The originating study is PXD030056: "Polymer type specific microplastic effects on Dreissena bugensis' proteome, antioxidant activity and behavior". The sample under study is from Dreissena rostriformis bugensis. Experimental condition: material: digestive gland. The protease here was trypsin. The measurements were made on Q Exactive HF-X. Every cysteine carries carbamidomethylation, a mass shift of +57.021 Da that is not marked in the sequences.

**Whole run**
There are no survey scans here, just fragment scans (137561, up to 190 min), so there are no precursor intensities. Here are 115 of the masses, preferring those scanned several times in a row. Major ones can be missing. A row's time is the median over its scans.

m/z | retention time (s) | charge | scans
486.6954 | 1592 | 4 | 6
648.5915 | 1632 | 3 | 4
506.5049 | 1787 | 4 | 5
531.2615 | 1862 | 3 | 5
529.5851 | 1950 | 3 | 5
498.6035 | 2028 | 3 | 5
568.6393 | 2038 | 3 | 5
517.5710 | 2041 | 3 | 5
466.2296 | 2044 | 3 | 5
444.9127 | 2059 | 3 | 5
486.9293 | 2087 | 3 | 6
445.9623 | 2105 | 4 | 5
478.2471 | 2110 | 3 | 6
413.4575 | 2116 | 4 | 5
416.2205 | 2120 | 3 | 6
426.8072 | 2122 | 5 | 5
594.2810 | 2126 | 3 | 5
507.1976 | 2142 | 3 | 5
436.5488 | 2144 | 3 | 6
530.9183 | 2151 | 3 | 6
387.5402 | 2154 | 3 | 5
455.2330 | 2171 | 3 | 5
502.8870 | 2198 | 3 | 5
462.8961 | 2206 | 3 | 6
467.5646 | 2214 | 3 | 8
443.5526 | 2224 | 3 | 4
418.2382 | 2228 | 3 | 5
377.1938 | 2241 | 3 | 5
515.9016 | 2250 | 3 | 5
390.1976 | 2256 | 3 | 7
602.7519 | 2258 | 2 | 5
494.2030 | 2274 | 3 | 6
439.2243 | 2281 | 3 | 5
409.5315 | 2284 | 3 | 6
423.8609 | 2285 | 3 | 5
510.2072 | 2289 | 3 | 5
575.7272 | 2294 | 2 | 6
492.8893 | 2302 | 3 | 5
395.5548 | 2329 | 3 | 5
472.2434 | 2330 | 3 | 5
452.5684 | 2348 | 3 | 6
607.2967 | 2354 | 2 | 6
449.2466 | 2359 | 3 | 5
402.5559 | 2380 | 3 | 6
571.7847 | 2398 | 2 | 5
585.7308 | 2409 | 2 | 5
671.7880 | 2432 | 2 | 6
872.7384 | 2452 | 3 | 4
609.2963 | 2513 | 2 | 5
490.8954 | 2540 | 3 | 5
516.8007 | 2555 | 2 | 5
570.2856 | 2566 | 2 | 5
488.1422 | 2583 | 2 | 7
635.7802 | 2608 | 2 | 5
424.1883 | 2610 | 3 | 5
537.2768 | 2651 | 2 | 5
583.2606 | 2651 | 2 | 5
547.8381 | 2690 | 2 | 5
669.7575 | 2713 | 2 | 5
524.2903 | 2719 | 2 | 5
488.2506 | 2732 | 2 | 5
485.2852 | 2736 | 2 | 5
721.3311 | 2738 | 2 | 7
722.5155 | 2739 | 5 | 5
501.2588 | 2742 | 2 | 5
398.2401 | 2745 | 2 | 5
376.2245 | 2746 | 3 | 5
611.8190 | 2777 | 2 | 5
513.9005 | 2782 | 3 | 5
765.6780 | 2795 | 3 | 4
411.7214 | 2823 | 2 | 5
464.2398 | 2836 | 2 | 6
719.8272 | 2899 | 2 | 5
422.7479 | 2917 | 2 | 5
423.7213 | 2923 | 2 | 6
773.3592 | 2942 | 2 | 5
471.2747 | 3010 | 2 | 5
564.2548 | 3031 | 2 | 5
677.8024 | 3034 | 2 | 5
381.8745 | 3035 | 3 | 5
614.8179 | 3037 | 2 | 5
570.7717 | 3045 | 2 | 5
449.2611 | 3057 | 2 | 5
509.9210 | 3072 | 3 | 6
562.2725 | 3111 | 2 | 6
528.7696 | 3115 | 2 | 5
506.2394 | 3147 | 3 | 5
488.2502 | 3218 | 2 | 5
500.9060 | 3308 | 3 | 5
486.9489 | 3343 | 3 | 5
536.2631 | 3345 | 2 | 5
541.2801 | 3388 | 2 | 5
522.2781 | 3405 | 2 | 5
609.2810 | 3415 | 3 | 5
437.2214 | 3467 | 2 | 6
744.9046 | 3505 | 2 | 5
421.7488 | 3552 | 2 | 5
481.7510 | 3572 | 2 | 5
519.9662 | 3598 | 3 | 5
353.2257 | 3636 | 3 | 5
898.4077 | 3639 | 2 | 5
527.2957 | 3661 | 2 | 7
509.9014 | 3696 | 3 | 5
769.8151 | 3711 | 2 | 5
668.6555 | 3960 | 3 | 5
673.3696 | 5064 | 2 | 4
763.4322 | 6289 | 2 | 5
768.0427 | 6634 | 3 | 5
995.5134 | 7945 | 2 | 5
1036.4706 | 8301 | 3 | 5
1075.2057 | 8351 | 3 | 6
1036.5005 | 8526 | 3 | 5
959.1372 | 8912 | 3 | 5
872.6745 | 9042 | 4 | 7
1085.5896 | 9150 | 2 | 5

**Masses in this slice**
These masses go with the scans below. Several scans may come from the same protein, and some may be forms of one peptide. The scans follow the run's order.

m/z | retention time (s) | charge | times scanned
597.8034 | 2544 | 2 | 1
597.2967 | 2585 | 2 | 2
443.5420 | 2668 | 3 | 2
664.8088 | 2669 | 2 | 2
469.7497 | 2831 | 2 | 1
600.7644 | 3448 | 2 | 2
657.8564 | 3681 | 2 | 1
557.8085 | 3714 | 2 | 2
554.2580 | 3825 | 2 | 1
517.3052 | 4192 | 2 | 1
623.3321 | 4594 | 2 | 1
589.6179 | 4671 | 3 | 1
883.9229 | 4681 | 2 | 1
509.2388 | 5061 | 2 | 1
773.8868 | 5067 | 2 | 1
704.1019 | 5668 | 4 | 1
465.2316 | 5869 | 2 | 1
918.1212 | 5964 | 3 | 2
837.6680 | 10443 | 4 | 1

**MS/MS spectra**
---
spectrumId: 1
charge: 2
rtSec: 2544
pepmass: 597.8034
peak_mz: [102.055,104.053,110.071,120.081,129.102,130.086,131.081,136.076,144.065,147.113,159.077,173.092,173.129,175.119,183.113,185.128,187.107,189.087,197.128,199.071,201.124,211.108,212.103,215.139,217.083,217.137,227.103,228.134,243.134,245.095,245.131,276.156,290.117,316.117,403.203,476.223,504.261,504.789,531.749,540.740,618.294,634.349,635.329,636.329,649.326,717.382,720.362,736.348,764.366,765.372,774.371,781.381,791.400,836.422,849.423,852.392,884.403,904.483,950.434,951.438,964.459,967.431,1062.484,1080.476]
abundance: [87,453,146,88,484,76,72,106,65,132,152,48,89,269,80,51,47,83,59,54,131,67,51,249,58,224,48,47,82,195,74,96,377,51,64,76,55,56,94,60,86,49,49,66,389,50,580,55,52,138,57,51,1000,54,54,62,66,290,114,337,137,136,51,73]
Call: SAMIAAGNTTTR picked at isotope +1, firm
From: Winged helix-turn-helix domain-containing protein (DPMN_075896, A0A9D3YKH3, Dreissena polymorpha)
Assigned peaks:
791.400  y8
720.362  y7
104.053  M immonium
649.326  y6
290.117  b3
904.483  y9
175.119  y1
217.137  int MI-28
159.077  b2
245.131  int MI
131.081  a2
403.203  b4
774.371  y8-17
185.128  int IA

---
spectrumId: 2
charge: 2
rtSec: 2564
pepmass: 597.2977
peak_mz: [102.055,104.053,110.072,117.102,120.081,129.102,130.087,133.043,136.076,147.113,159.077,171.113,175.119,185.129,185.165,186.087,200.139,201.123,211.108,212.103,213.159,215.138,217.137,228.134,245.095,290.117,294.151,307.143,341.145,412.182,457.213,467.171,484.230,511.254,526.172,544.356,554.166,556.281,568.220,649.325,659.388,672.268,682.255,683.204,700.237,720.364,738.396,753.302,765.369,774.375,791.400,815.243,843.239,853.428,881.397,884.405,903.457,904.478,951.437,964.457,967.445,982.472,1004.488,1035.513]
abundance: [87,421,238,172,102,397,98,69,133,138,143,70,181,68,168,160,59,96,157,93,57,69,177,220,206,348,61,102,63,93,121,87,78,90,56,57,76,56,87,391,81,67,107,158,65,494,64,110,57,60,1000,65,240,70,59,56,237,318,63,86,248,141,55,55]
Call: SAMIAAGNTTTR, good
From: Winged helix-turn-helix domain-containing protein (DPMN_075896, A0A9D3YKH3, Dreissena polymorpha)
Assigned peaks:
791.400  y8
720.364  y7
104.053  M immonium
649.325  y6
290.117  b3
904.478  y9
175.119  y1
159.077  b2
774.375  y8-17
1035.513  y10

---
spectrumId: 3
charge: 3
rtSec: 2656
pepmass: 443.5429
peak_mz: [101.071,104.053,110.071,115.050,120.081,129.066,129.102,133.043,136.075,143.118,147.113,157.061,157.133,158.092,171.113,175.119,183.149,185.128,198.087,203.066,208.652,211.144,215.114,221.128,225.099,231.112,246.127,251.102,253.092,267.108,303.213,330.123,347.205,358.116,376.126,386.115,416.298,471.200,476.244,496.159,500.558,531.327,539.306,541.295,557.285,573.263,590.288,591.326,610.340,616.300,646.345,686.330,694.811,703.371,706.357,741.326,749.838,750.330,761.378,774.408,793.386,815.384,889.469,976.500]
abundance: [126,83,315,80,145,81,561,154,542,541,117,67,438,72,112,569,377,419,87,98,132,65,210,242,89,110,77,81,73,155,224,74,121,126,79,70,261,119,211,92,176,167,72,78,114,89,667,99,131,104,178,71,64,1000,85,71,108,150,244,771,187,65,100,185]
Call: GISDYSDGMQKK, good
From: Winged helix-turn-helix domain-containing protein (DPMN_075896, A0A9D3YKH3, Dreissena polymorpha)
Assigned peaks:
129.102  y1-18
136.075  Y immonium
143.118  a2
793.386  y7
101.071  Q immonium
147.113  y1
171.113  b2
591.326  y5
706.357  y6
104.053  M immonium
Probably mixed in: GGTCIPIQCDHSKDDDIKR/5 at m/z 443.81, with b2 115.050, y1 175.119, y2 303.213, b4 376.126, y3 416.298, y4 531.327, y6 761.378, y7 889.469, y8 976.500

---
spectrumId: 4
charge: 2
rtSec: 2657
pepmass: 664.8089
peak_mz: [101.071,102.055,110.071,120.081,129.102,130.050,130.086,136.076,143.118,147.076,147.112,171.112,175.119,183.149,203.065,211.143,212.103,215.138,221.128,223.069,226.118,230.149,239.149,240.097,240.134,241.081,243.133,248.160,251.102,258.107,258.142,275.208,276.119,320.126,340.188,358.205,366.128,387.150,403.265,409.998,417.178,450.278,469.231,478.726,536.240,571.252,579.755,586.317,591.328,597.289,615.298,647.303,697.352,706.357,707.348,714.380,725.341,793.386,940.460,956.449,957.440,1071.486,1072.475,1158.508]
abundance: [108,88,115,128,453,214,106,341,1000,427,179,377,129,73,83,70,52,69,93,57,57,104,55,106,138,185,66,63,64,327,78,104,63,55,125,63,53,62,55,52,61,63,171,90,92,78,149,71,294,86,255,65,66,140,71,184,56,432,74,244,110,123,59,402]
Same neutral mass as scan 3, at another charge and at about the same time. The peaks in common include that scan's b2, y1, y5, y6 and y7.
Call: GISDYSDGMQKK, firm
From: Winged helix-turn-helix domain-containing protein (DPMN_075896, A0A9D3YKH3, Dreissena polymorpha)
Assigned peaks:
143.118  a2
129.102  y1-18
793.386  y7
1158.508  y10
171.112  b2
136.076  Y immonium
591.328  y5
956.449  y8
147.112  y1
579.755  y10(2+)
706.357  y6
240.134  b3-18
1071.486  y9
101.071  Q immonium
130.086  y1-17
230.149  a3
275.208  y2
536.240  b5
478.726  y8(2+)
203.065  int SD
571.252  y10-17(2+)
258.142  b3
251.102  int YS
403.265  y3
366.128  int SDY

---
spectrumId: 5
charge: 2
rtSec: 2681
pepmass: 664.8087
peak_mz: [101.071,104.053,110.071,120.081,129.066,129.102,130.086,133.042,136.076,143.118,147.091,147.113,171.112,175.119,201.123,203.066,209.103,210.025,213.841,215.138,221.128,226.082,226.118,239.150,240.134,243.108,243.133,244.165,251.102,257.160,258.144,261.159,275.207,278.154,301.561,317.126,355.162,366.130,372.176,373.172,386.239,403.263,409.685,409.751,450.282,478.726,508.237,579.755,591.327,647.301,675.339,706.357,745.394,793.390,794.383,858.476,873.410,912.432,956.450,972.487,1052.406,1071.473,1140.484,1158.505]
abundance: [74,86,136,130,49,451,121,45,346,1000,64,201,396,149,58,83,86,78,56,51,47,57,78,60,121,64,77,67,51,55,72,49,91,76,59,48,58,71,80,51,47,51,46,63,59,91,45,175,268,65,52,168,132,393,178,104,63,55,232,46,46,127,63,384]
The same precursor as scan 4 and at about the same time. The peaks in common include that scan's y5, y6, y7, y8, y8(2+), y9, y10 and y10(2+).
Call: GISDYSDGMQKK, firm
From: Winged helix-turn-helix domain-containing protein (DPMN_075896, A0A9D3YKH3, Dreissena polymorpha)
Assigned peaks:
143.118  a2
129.102  y1-18
171.112  b2
793.390  y7
1158.505  y10
136.076  Y immonium
591.327  y5
956.450  y8
147.113  y1
579.755  y10(2+)
706.357  y6
1071.473  y9
240.134  b3-18
130.086  y1-17
275.207  y2
478.726  y8(2+)
104.053  M immonium
203.066  int SD
101.071  Q immonium
258.144  b3
366.130  int SDY
1140.484  y10-18
355.162  b4-18
201.123  int IS
257.160  int QK
403.263  y3
251.102  int YS
373.172  b4
317.126  int GMQ
386.239  y3-17

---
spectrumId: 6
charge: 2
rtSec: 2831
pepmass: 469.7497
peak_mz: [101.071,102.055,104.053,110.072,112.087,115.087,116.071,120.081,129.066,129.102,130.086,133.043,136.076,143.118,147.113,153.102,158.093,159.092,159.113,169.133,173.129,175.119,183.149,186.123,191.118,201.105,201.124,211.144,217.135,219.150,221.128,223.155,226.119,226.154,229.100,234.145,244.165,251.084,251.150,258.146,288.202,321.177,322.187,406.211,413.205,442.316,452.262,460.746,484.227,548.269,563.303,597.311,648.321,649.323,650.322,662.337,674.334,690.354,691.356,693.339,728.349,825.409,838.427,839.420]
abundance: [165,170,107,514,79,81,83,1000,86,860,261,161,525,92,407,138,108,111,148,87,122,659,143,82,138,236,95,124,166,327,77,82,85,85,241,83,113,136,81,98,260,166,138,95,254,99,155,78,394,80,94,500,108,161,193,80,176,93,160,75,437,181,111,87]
Call: LPMIGHDR, good
From: Winged helix-turn-helix domain-containing protein (DPMN_075896, A0A9D3YKH3, Dreissena polymorpha)
Assigned peaks:
175.119  y1
110.072  H immonium
597.311  y5
728.349  y6
484.227  y4
413.205  y7(2+)
825.409  y7
183.149  a2
211.144  b2
158.093  y1-17
104.053  M immonium
112.087  R-17 immonium
460.746  precursor-18(2+)

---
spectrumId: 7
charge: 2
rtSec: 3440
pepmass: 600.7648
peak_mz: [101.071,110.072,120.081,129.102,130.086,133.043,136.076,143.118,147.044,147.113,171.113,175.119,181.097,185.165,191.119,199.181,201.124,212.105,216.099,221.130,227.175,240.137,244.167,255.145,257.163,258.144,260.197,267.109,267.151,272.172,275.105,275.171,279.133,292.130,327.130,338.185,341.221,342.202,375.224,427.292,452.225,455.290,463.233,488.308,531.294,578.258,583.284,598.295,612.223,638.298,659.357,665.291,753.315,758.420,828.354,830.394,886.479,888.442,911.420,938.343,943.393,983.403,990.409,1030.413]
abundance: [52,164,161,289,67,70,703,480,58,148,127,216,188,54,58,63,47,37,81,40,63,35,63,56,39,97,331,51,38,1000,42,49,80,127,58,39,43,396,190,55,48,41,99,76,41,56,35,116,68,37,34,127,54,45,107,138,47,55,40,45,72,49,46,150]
Against scan 5, the neutral mass is about 128.09 Da lighter. Shared peaks include that scan's b2, b3 and y1. Shifted by that mass: that scan's y3 to 275.171 (y2 here), y5 to 463.233 (y4 here), y6 to 578.258 (y5 here), y7 to 665.291 (y6 here), y8 to 828.354 (y7 here).
Call: GISDYSDGMQK, firm
From: Winged helix-turn-helix domain-containing protein (DPMN_075896, A0A9D3YKH3, Dreissena polymorpha)
Assigned peaks:
136.076  Y immonium
143.118  a2
129.102  y1-18
1030.413  y9
147.113  y1
665.291  y6
171.113  b2
828.354  y7
463.233  y4
258.144  b3
130.086  y1-17
578.258  y5
101.071  Q immonium
275.171  y2
257.163  y2-18
240.137  b3-18

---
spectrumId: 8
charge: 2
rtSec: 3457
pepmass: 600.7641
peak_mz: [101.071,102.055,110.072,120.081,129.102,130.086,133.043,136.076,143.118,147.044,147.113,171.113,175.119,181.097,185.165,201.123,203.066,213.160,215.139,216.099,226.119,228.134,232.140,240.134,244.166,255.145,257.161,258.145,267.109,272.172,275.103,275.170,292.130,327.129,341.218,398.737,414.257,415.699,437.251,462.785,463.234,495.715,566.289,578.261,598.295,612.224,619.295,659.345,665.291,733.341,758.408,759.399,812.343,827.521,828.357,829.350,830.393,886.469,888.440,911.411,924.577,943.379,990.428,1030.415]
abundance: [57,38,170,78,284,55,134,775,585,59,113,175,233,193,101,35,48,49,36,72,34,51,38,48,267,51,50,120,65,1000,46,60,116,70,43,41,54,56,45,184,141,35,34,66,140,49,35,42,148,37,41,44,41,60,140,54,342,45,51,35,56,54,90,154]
Same precursor as scan 7 and at about the same time. The peaks in common include scan 7's b3, y1, y2, y4, y5, y6, y7 and y9.
Call: GISDYSDGMQK, firm
From: Winged helix-turn-helix domain-containing protein (DPMN_075896, A0A9D3YKH3, Dreissena polymorpha)
Assigned peaks:
136.076  Y immonium
143.118  a2
129.102  y1-18
171.113  b2
1030.415  y9
665.291  y6
463.234  y4
828.357  y7
258.145  b3
147.113  y1
578.261  y5
275.170  y2
101.071  Q immonium
130.086  y1-17
943.379  y8
257.161  y2-18
240.134  b3-18

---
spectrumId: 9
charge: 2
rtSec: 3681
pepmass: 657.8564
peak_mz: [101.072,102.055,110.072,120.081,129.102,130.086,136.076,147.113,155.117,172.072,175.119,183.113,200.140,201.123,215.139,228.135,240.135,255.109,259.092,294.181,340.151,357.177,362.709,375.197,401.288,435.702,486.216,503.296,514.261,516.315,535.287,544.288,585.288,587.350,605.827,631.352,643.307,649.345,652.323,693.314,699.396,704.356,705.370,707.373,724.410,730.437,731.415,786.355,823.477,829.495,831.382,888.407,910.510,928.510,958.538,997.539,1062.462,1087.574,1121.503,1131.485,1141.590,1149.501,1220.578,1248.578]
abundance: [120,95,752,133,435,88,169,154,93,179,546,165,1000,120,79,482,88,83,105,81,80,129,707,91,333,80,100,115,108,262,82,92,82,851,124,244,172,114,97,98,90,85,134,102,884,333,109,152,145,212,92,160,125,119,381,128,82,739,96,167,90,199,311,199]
Call: NIEEVVQKAER, firm
From: ATP synthase subunit beta (DPMN_063231, A0A9D4HJY7, Dreissena polymorpha)
Assigned peaks:
200.140  a2
1087.574  y9
175.119  y1
228.135  b2
958.538  y8
631.352  y5
829.495  y7
357.177  b3
101.072  Q immonium
503.296  y4
649.345  precursor-17(2+)
486.216  b4
102.055  E immonium
544.288  y9(2+)
375.197  y3
535.287  y9-18(2+)
585.288  b5
340.151  b3-17

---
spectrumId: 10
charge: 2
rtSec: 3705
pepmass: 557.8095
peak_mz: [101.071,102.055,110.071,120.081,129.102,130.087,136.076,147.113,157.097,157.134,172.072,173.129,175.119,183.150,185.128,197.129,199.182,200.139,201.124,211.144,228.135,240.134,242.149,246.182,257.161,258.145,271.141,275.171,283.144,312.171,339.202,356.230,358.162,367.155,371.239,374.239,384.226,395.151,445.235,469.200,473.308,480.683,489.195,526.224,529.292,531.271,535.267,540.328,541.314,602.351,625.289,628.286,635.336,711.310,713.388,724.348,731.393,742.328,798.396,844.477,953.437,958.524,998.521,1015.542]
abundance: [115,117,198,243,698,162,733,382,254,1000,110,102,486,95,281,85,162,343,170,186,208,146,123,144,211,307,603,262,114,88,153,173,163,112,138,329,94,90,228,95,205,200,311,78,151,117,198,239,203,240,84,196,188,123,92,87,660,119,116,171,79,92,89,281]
Call: VGNIEEVVQK, firm
From: ATP synthase subunit beta (DPMN_063231, A0A9D4HJY7, Dreissena polymorpha)
Assigned peaks:
129.102  a2
731.393  y6
271.141  b3
147.113  y1
374.239  y3
258.145  y2-17
1015.542  y9
275.171  y2
157.097  b2
602.351  y5
257.161  y2-18
473.308  y4
356.230  y3-18
844.477  y7
358.162  int EEV
130.087  y1-17
102.055  E immonium
101.071  Q immonium
384.226  b4
713.388  y6-18
958.524  y8
998.521  y9-17
724.348  b7-17
625.289  b6-17

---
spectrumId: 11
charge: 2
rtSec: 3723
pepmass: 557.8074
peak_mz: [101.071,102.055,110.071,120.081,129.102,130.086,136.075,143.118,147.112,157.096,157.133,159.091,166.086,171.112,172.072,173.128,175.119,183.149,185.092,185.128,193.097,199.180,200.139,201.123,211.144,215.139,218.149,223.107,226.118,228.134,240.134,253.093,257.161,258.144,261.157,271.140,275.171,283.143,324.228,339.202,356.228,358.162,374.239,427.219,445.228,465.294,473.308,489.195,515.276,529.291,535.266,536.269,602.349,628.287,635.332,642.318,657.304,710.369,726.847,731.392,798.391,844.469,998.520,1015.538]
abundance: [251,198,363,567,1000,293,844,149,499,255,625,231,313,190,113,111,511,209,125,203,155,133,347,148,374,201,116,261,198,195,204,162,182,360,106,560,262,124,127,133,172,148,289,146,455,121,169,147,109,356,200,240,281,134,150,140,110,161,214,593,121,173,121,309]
The same precursor as scan 10 and at about the same time. Recurring here: that scan's y1, y2, y3, y4, y5, y6, y7 and y9.
Call: VGNIEEVVQK, firm
From: ATP synthase subunit beta (DPMN_063231, A0A9D4HJY7, Dreissena polymorpha)
Assigned peaks:
129.102  a2
731.392  y6
271.140  b3
147.112  y1
258.144  y2-17
1015.538  y9
130.086  y1-17
374.239  y3
602.349  y5
275.171  y2
157.096  b2
101.071  Q immonium
102.055  E immonium
257.161  y2-18
844.469  y7
356.228  y3-18
473.308  y4
358.162  int EEV
998.520  y9-17

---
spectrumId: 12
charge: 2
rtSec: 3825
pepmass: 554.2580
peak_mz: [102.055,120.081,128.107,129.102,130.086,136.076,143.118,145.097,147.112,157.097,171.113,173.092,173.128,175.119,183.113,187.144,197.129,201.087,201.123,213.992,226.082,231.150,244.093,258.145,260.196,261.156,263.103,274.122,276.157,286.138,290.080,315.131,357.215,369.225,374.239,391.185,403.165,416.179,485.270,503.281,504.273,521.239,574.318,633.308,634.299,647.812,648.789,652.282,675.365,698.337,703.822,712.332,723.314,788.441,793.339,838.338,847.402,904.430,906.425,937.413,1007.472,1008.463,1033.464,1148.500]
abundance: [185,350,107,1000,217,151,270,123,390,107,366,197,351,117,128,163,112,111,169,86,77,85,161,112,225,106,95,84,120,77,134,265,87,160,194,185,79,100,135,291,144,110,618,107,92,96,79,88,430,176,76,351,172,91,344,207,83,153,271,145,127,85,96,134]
Call: VAVDAMMENK, good
From: Winged helix-turn-helix domain-containing protein (DPMN_075896, A0A9D3YKH3, Dreissena polymorpha)
Assigned peaks:
129.102  y1-18
147.112  y1
171.113  b2
143.118  a2
130.086  y1-17
838.338  y7
102.055  E immonium
723.314  y6
937.413  y8
521.239  y4
261.156  y2
652.282  y5
1008.463  y9

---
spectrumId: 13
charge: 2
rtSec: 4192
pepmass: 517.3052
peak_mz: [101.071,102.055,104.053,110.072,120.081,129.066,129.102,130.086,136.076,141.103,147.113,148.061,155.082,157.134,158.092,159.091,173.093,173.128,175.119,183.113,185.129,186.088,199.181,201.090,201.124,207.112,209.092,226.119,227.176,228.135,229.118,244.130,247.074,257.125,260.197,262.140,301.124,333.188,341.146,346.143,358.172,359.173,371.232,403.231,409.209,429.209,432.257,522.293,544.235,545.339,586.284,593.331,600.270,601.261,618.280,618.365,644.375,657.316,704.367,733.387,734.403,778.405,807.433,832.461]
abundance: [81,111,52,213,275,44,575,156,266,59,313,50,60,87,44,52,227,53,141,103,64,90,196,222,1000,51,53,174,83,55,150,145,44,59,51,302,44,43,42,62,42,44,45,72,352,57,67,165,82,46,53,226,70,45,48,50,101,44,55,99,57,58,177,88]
Call: ILYGAIGAGAK, good
From: Winged helix-turn-helix domain-containing protein (DPMN_075896, A0A9D3YKH3, Dreissena polymorpha)
Assigned peaks:
201.124  y2-17
129.102  y1-18
147.113  y1
136.076  Y immonium
199.181  a2
807.433  y9
130.086  y1-17
644.375  y8
186.088  int GAG
227.176  b2
403.231  y5
257.125  int GAGA
Probably mixed in: DLDKNADGQALFDK/3 at m/z 517.25, with b2 229.118, y2 262.140, y3 409.209, y4 522.293, b5 586.284, y5 593.331

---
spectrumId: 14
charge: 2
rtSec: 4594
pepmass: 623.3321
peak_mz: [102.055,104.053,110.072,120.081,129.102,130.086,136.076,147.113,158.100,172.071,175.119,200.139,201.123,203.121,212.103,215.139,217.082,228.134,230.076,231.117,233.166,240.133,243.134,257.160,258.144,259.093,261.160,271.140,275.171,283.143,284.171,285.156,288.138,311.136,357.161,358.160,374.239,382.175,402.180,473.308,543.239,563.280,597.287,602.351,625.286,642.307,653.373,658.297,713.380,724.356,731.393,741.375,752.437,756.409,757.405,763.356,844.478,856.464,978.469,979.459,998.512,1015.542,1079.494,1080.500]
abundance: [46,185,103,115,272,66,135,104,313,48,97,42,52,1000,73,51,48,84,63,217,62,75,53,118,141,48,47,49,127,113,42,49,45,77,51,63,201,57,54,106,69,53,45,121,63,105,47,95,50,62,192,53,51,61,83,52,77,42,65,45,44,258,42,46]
Against scan 10, the neutral mass is about 131.05 Da heavier. The peaks in common include scan 10's y1, y2, y3, y4, y5, y6, y7 and y9. Shifted by that mass: scan 10's b2 to 288.138 (b3 here), b3 to 402.180 (b4 here).
Call: MVGNIEEVVQK, firm
From: ATP synthase subunit beta (DPMN_063231, A0A9D4HJY7, Dreissena polymorpha)
Assigned peaks:
203.121  a2
129.102  y1-18
1015.542  y9
231.117  b2
374.239  y3
731.393  y6
104.053  M immonium
258.144  y2-17
275.171  y2
602.351  y5
257.160  y2-18
473.308  y4
147.113  y1
228.134  int NI
844.478  y7
130.086  y1-17
358.160  int EEV
402.180  b4
243.134  int IE
215.139  int IE-28
713.380  y6-18
285.156  int GNI
271.140  int VGN
259.093  int EE
172.071  int GN
102.055  E immonium
288.138  b3
998.512  y9-17
200.139  int NI-28

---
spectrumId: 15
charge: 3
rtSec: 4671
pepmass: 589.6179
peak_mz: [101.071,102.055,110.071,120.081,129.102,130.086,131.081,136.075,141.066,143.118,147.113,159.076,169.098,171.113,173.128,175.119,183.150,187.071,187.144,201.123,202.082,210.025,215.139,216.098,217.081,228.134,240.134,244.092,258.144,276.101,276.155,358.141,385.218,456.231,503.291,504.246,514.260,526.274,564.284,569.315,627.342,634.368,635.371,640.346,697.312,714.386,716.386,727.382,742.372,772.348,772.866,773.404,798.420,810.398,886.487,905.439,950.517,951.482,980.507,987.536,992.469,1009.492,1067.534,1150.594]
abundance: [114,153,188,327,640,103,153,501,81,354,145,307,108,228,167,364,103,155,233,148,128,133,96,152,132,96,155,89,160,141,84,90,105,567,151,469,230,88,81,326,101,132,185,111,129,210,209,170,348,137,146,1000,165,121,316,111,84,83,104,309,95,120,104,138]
Call: TGGESNAYTIGFIGSHR, firm
From: Winged helix-turn-helix domain-containing protein (DPMN_075896, A0A9D3YKH3, Dreissena polymorpha)
Assigned peaks:
773.404  y7
456.231  y4
136.075  Y immonium
175.119  y1
120.081  F immonium
569.315  y5
886.487  y8
987.536  y9
159.076  b2
716.386  y6
110.071  H immonium
258.144  int IGS
240.134  int IGS-18
102.055  E immonium
131.081  a2
216.098  b3
1150.594  y10
244.092  int GGE
276.155  y5-18(2+)
141.066  b2-18
Probably mixed in: RLDEIDYSKPAAGQTPLPMEK/4 at m/z 590.55, with y1 147.113, b3 385.218, y4 504.246, b4 514.260, b5 627.342, y6 714.386, b6 742.372, b7 905.439, b8 992.469

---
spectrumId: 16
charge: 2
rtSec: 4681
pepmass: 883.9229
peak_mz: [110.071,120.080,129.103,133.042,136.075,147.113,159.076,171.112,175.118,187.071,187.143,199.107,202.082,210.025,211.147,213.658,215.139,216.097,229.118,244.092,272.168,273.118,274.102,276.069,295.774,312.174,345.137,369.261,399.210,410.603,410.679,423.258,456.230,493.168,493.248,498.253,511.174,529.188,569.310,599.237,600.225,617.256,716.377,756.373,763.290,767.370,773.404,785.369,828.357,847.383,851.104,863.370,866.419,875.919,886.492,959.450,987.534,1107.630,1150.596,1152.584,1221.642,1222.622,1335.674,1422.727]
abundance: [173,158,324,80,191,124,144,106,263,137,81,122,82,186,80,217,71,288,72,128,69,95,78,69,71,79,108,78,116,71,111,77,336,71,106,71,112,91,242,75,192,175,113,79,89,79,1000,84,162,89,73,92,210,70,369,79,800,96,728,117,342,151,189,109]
Same neutral mass as scan 15, in a different charge state and at about the same time. The peaks in common include that scan's y1, y4, y5, y6, y7, y8, y9 and y10.
Call: TGGESNAYTIGFIGSHR, firm
From: Winged helix-turn-helix domain-containing protein (DPMN_075896, A0A9D3YKH3, Dreissena polymorpha)
Assigned peaks:
773.404  y7
987.534  y9
1150.596  y10
886.492  y8
1221.642  y11
456.230  y4
216.097  b3
175.118  y1
569.310  y5
600.225  b7-17
136.075  Y immonium
1335.674  y12
617.256  b7
110.071  H immonium
120.080  F immonium
159.076  b2
187.071  int GE
244.092  int GGE
399.210  y3
716.377  y6
1422.727  y13
345.137  b4
171.112  int IG
273.118  int SNA
529.188  b6-17
763.290  b8-17
202.082  int SN
187.143  int TI-28
767.370  y14-18(2+)
756.373  y7-17
312.174  y2
274.102  int GES
599.237  b7-18
215.139  int TI

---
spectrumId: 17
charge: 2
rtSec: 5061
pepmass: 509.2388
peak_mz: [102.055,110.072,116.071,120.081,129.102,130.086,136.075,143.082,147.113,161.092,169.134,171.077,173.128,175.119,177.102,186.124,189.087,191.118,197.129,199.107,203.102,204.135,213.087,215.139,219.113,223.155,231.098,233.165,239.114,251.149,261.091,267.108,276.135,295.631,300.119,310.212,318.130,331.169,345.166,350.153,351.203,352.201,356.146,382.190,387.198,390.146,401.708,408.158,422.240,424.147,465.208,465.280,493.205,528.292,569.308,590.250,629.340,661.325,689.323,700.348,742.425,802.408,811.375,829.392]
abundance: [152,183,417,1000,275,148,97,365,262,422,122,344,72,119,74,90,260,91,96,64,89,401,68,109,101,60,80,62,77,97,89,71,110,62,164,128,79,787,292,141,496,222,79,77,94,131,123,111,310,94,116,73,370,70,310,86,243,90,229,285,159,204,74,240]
Call: STEMFAFGK, firm
From: Winged helix-turn-helix domain-containing protein (DPMN_075896, A0A9D3YKH3, Dreissena polymorpha)
Assigned peaks:
120.081  F immonium
351.203  y3
161.092  a2
204.135  y2
171.077  b2-18
422.240  y4
569.308  y5
700.348  y6
129.102  y1-18
147.113  y1
189.087  b2
829.392  y7
300.119  b3-18
102.055  E immonium
130.086  y1-17
350.153  int MFA
390.146  int EMF-18
408.158  int EMF
276.135  int AFG
186.124  y2-18
318.130  b3
811.375  y7-18

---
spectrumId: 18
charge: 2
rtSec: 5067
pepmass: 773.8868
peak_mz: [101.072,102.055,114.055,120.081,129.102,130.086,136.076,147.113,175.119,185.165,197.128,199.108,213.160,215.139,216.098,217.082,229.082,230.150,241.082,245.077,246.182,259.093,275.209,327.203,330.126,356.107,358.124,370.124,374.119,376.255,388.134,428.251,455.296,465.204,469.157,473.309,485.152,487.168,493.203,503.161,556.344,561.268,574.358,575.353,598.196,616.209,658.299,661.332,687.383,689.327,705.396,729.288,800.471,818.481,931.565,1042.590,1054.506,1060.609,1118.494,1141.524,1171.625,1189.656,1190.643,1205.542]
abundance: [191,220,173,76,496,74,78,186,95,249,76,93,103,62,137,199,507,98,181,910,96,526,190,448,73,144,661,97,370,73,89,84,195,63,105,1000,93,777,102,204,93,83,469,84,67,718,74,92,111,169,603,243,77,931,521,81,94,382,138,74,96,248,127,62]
Call: [+42.0106]-ADEEEIIMTPTKK, firm
From: Winged helix-turn-helix domain-containing protein (DPMN_075896, A0A9D3YKH3, Dreissena polymorpha)
Assigned peaks:
473.309  y4
818.481  y7
245.077  int DE
487.168  b4
616.209  b5
358.124  b3
705.396  y6
259.093  int EE
931.565  y8
229.082  b2
129.102  y1-18
574.358  y5
327.203  int PTK
1060.609  y9
374.119  int DEE
1189.656  y10
729.288  b6
102.055  E immonium
503.161  int DEEE
217.082  int DE-28
455.296  y4-18
275.209  y2
147.113  y1
241.082  int EE-18
114.055  b1
356.107  int DEE-18
687.383  y6-18
469.157  b4-18
230.150  int TK
370.124  int EEE-18
1171.625  y10-18
556.344  y5-18
199.108  int TP
388.134  int EEE
428.251  int TPTK
1042.590  y9-18
800.471  y7-18
130.086  y1-17
330.126  a3
376.255  y3
598.196  b5-18

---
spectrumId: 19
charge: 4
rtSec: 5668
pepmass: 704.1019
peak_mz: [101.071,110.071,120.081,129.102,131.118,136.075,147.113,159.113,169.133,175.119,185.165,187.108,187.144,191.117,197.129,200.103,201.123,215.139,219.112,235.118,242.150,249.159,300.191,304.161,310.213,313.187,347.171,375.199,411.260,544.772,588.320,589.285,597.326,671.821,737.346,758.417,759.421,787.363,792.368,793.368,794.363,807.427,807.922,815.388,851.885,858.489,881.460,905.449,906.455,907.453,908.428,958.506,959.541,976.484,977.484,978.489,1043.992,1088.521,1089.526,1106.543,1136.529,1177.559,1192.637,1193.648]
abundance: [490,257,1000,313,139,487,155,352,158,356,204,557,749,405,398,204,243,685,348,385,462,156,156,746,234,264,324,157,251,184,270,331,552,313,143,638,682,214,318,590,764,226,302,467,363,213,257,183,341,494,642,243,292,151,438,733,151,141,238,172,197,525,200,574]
Call: LTLTIGEGNVIEMQHPQHPEGLDER, good
From: Winged helix-turn-helix domain-containing protein (DPMN_075896, A0A9D3YKH3, Dreissena polymorpha)
Assigned peaks:
187.144  a2
304.161  y2
215.139  b2
908.428  y15(2+)
1177.559  y10
101.071  Q immonium
815.388  y7
197.129  b2-18
851.885  y14(2+)
175.119  y1
110.071  H immonium
411.260  b4-18
310.213  b3-18
787.363  y13(2+)
1136.529  y20(2+)

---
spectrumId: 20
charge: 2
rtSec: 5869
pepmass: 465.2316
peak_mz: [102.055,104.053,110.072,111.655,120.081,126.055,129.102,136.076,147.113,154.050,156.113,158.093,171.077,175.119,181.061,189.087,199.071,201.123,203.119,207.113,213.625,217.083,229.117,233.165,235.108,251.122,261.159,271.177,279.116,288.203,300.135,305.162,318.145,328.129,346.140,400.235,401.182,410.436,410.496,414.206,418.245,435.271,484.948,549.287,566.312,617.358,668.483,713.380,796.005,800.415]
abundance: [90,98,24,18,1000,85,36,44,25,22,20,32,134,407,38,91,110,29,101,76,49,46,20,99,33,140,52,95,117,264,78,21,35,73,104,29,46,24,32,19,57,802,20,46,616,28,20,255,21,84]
Call: ESFMFIR, firm
From: Winged helix-turn-helix domain-containing protein (DPMN_075896, A0A9D3YKH3, Dreissena polymorpha)
Assigned peaks:
120.081  F immonium
435.271  y3
566.312  y4
175.119  y1
288.203  y2
713.380  y5
251.122  int FM-28
279.116  int FM
199.071  b2-18
346.140  b3-18
233.165  int FI-28
104.053  M immonium
271.177  y2-17
189.087  a2
102.055  a1
800.415  y6
207.113  int SF-28
418.245  y3-17
261.159  int FI
217.083  b2
549.287  y4-17
235.108  int SF
158.093  y1-17

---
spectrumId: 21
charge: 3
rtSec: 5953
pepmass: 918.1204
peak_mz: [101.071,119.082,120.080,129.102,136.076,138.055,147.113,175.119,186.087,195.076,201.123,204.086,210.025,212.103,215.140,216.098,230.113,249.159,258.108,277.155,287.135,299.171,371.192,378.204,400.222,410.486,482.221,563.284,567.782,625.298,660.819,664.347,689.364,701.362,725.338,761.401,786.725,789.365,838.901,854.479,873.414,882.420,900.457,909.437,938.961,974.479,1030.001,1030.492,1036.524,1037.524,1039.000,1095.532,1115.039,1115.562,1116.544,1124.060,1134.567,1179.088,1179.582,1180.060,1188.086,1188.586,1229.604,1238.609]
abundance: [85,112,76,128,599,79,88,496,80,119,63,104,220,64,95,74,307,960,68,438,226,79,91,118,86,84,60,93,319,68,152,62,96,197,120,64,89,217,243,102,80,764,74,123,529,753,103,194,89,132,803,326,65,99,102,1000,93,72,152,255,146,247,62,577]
Call: YITQGLEALSVQEADYNRPAAATDR, firm
From: Winged helix-turn-helix domain-containing protein (DPMN_075896, A0A9D3YKH3, Dreissena polymorpha)
Assigned peaks:
1124.060  y21(2+)
249.159  a2
1039.000  y19(2+)
882.420  y16(2+)
974.479  y18(2+)
136.076  Y immonium
1238.609  y23(2+)
938.961  y17(2+)
175.119  y1
277.155  b2
1095.532  y20(2+)
567.782  y10(2+)
230.113  int TQ
1188.586  y22(2+) 13C
838.901  y15(2+)
287.135  int TQG
789.365  y14(2+)
701.362  y7
1030.492  y19-17(2+)
660.819  y12(2+)
1179.582  y22-17(2+)
1188.086  y22(2+)
725.338  y13(2+)
378.204  b3
1030.001  y19-18(2+)
1116.544  y10-18
215.140  int IT
1134.567  y10
563.284  b5
371.192  int GLEA
400.222  int ITQG
101.071  Q immonium
873.414  y16-18(2+)
186.087  int QG
299.171  int QGL
1179.088  y22-18(2+)
625.298  y11(2+)
258.108  int QE
1115.039  y21-18(2+)
212.103  int TQ-18
201.123  int LS
1229.604  y23-18(2+)

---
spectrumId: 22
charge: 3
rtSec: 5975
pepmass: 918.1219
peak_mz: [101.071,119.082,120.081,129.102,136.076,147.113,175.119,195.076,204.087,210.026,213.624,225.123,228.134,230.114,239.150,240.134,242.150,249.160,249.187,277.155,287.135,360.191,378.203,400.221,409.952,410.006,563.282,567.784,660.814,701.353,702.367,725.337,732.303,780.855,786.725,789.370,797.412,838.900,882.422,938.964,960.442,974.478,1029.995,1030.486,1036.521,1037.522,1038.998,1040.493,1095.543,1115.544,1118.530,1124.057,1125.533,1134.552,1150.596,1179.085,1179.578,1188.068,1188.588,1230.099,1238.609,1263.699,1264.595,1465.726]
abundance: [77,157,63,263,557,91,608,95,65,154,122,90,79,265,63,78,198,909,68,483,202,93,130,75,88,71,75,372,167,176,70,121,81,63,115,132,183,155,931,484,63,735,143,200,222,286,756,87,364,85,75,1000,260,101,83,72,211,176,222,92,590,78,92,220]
The same precursor as scan 21 and at about the same time. The peaks in common include scan 21's y16(2+), y17(2+), y18(2+), y19(2+), y20(2+), y21(2+), y22(2+) and y23(2+).
Call: YITQGLEALSVQEADYNRPAAATDR, firm
From: Winged helix-turn-helix domain-containing protein (DPMN_075896, A0A9D3YKH3, Dreissena polymorpha)
Assigned peaks:
1124.057  y21(2+)
882.422  y16(2+)
249.160  a2
1038.998  y19(2+)
974.478  y18(2+)
175.119  y1
1238.609  y23(2+)
136.076  Y immonium
938.964  y17(2+)
277.155  b2
567.784  y10(2+)
1095.543  y20(2+)
230.114  int TQ
1179.578  y22-17(2+)
287.135  int TQG
1030.486  y19-17(2+)
701.353  y7
1188.068  y22(2+)
660.814  y12(2+)
838.900  y15(2+)
1029.995  y19-18(2+)
789.370  y14(2+)
378.203  b3
725.337  y13(2+)
1134.552  y10
360.191  b3-18
1230.099  y23-17(2+)
1115.544  y21-17(2+)
228.134  int VQ
240.134  int PAA
101.071  Q immonium
400.221  int ITQG
563.282  b5
1179.085  y22-18(2+)
780.855  y14-17(2+)

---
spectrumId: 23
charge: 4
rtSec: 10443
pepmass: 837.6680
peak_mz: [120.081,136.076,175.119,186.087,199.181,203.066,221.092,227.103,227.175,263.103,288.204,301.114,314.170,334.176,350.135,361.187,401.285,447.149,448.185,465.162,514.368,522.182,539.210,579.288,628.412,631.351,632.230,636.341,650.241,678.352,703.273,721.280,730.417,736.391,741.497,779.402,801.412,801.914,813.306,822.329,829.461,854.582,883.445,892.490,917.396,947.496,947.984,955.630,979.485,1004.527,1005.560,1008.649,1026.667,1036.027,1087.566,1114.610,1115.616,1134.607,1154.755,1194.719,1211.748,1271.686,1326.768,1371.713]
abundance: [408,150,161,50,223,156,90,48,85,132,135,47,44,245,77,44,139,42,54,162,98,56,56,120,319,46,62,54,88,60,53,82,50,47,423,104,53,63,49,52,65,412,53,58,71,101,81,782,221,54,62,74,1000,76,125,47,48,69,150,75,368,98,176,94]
Relative to scan 9, the neutral mass is about 2032.94 Da heavier. Shared peaks include that scan's y1, y5 and y9.
Call: ILDGEM[+15.9949]DHIPEVAFYMVGNIEEVVQKAER, fair; ILDGEMDHIPEVAFYM[+15.9949]VGNIEEVVQKAER, speculative
Too few site-determining ions to place the modification firmly.
From: ATP synthase subunit beta (DPMN_063231, A0A9D4HJY7, Dreissena polymorpha)
Assigned peaks under the best match:
120.081  F immonium
199.181  a2
175.119  y1
136.076  Y immonium
1087.566  y9
1371.713  y12
227.175  b2
947.984  y16-17(2+)
801.914  y14(2+) 13C
801.412  y14(2+)
730.417  y6
631.351  y5
Probably mixed in: SDFDGQATLLNLLLR/2 at m/z 838.46, with b2 203.066, y2 288.204, b3 350.135, y3 401.285, b4 465.162, y4 514.368, b5 522.182, y5 628.412, b6 650.241, b7 721.280, y6 741.497, y7 854.582, y8 955.630, y9 1026.667, y11 1211.748, y12 1326.768

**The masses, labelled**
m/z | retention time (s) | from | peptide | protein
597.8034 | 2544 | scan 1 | SAMIAAGNTTTR picked at isotope +1 | Winged helix-turn-helix domain-containing protein (A0A9D3YKH3)
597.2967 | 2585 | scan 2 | SAMIAAGNTTTR | Winged helix-turn-helix domain-containing protein (A0A9D3YKH3)
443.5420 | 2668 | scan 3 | GISDYSDGMQKK | Winged helix-turn-helix domain-containing protein (A0A9D3YKH3)
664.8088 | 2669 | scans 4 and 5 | GISDYSDGMQKK | Winged helix-turn-helix domain-containing protein (A0A9D3YKH3)
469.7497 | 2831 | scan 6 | LPMIGHDR | Winged helix-turn-helix domain-containing protein (A0A9D3YKH3)
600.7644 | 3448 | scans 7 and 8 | GISDYSDGMQK | Winged helix-turn-helix domain-containing protein (A0A9D3YKH3)
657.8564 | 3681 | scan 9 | NIEEVVQKAER | ATP synthase subunit beta (A0A9D4HJY7)
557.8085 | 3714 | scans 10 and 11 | VGNIEEVVQK | ATP synthase subunit beta (A0A9D4HJY7)
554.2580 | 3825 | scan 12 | VAVDAMMENK | Winged helix-turn-helix domain-containing protein (A0A9D3YKH3)
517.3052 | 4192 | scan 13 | ILYGAIGAGAK | Winged helix-turn-helix domain-containing protein (A0A9D3YKH3)
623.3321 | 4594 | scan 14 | MVGNIEEVVQK | ATP synthase subunit beta (A0A9D4HJY7)
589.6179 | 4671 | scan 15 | TGGESNAYTIGFIGSHR | Winged helix-turn-helix domain-containing protein (A0A9D3YKH3)
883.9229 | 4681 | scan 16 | TGGESNAYTIGFIGSHR | Winged helix-turn-helix domain-containing protein (A0A9D3YKH3)
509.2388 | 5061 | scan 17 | STEMFAFGK | Winged helix-turn-helix domain-containing protein (A0A9D3YKH3)
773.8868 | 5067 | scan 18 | [+42.0106]-ADEEEIIMTPTKK | Winged helix-turn-helix domain-containing protein (A0A9D3YKH3)
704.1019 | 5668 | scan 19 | LTLTIGEGNVIEMQHPQHPEGLDER | Winged helix-turn-helix domain-containing protein (A0A9D3YKH3)
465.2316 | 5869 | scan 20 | ESFMFIR | Winged helix-turn-helix domain-containing protein (A0A9D3YKH3)
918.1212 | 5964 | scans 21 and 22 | YITQGLEALSVQEADYNRPAAATDR | Winged helix-turn-helix domain-containing protein (A0A9D3YKH3)
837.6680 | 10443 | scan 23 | ILDGEM[+15.9949]DHIPEVAFYMVGNIEEVVQKAER (site uncertain) | ATP synthase subunit beta (A0A9D4HJY7)

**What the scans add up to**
- Scans 1, 2, 3, 4, 5, 6, 7, 8, 12, 13, 15, 16, 17, 18, 19, 20, 21 and 22: 12 peptides of Winged helix-turn-helix domain-containing protein (DPMN_075896, A0A9D3YKH3, Dreissena polymorpha). These scans cover residues 2-14, 169-177, 291-300, 308-324, 330-349, 446-495, 501-511 and 548-566 of its 597 residues.
- Scans 9, 10, 11, 14 and 23: 4 peptides of ATP synthase subunit beta (DPMN_063231, A0A9D4HJY7, Dreissena polymorpha). These scans cover residues 489-517 of its 523 residues.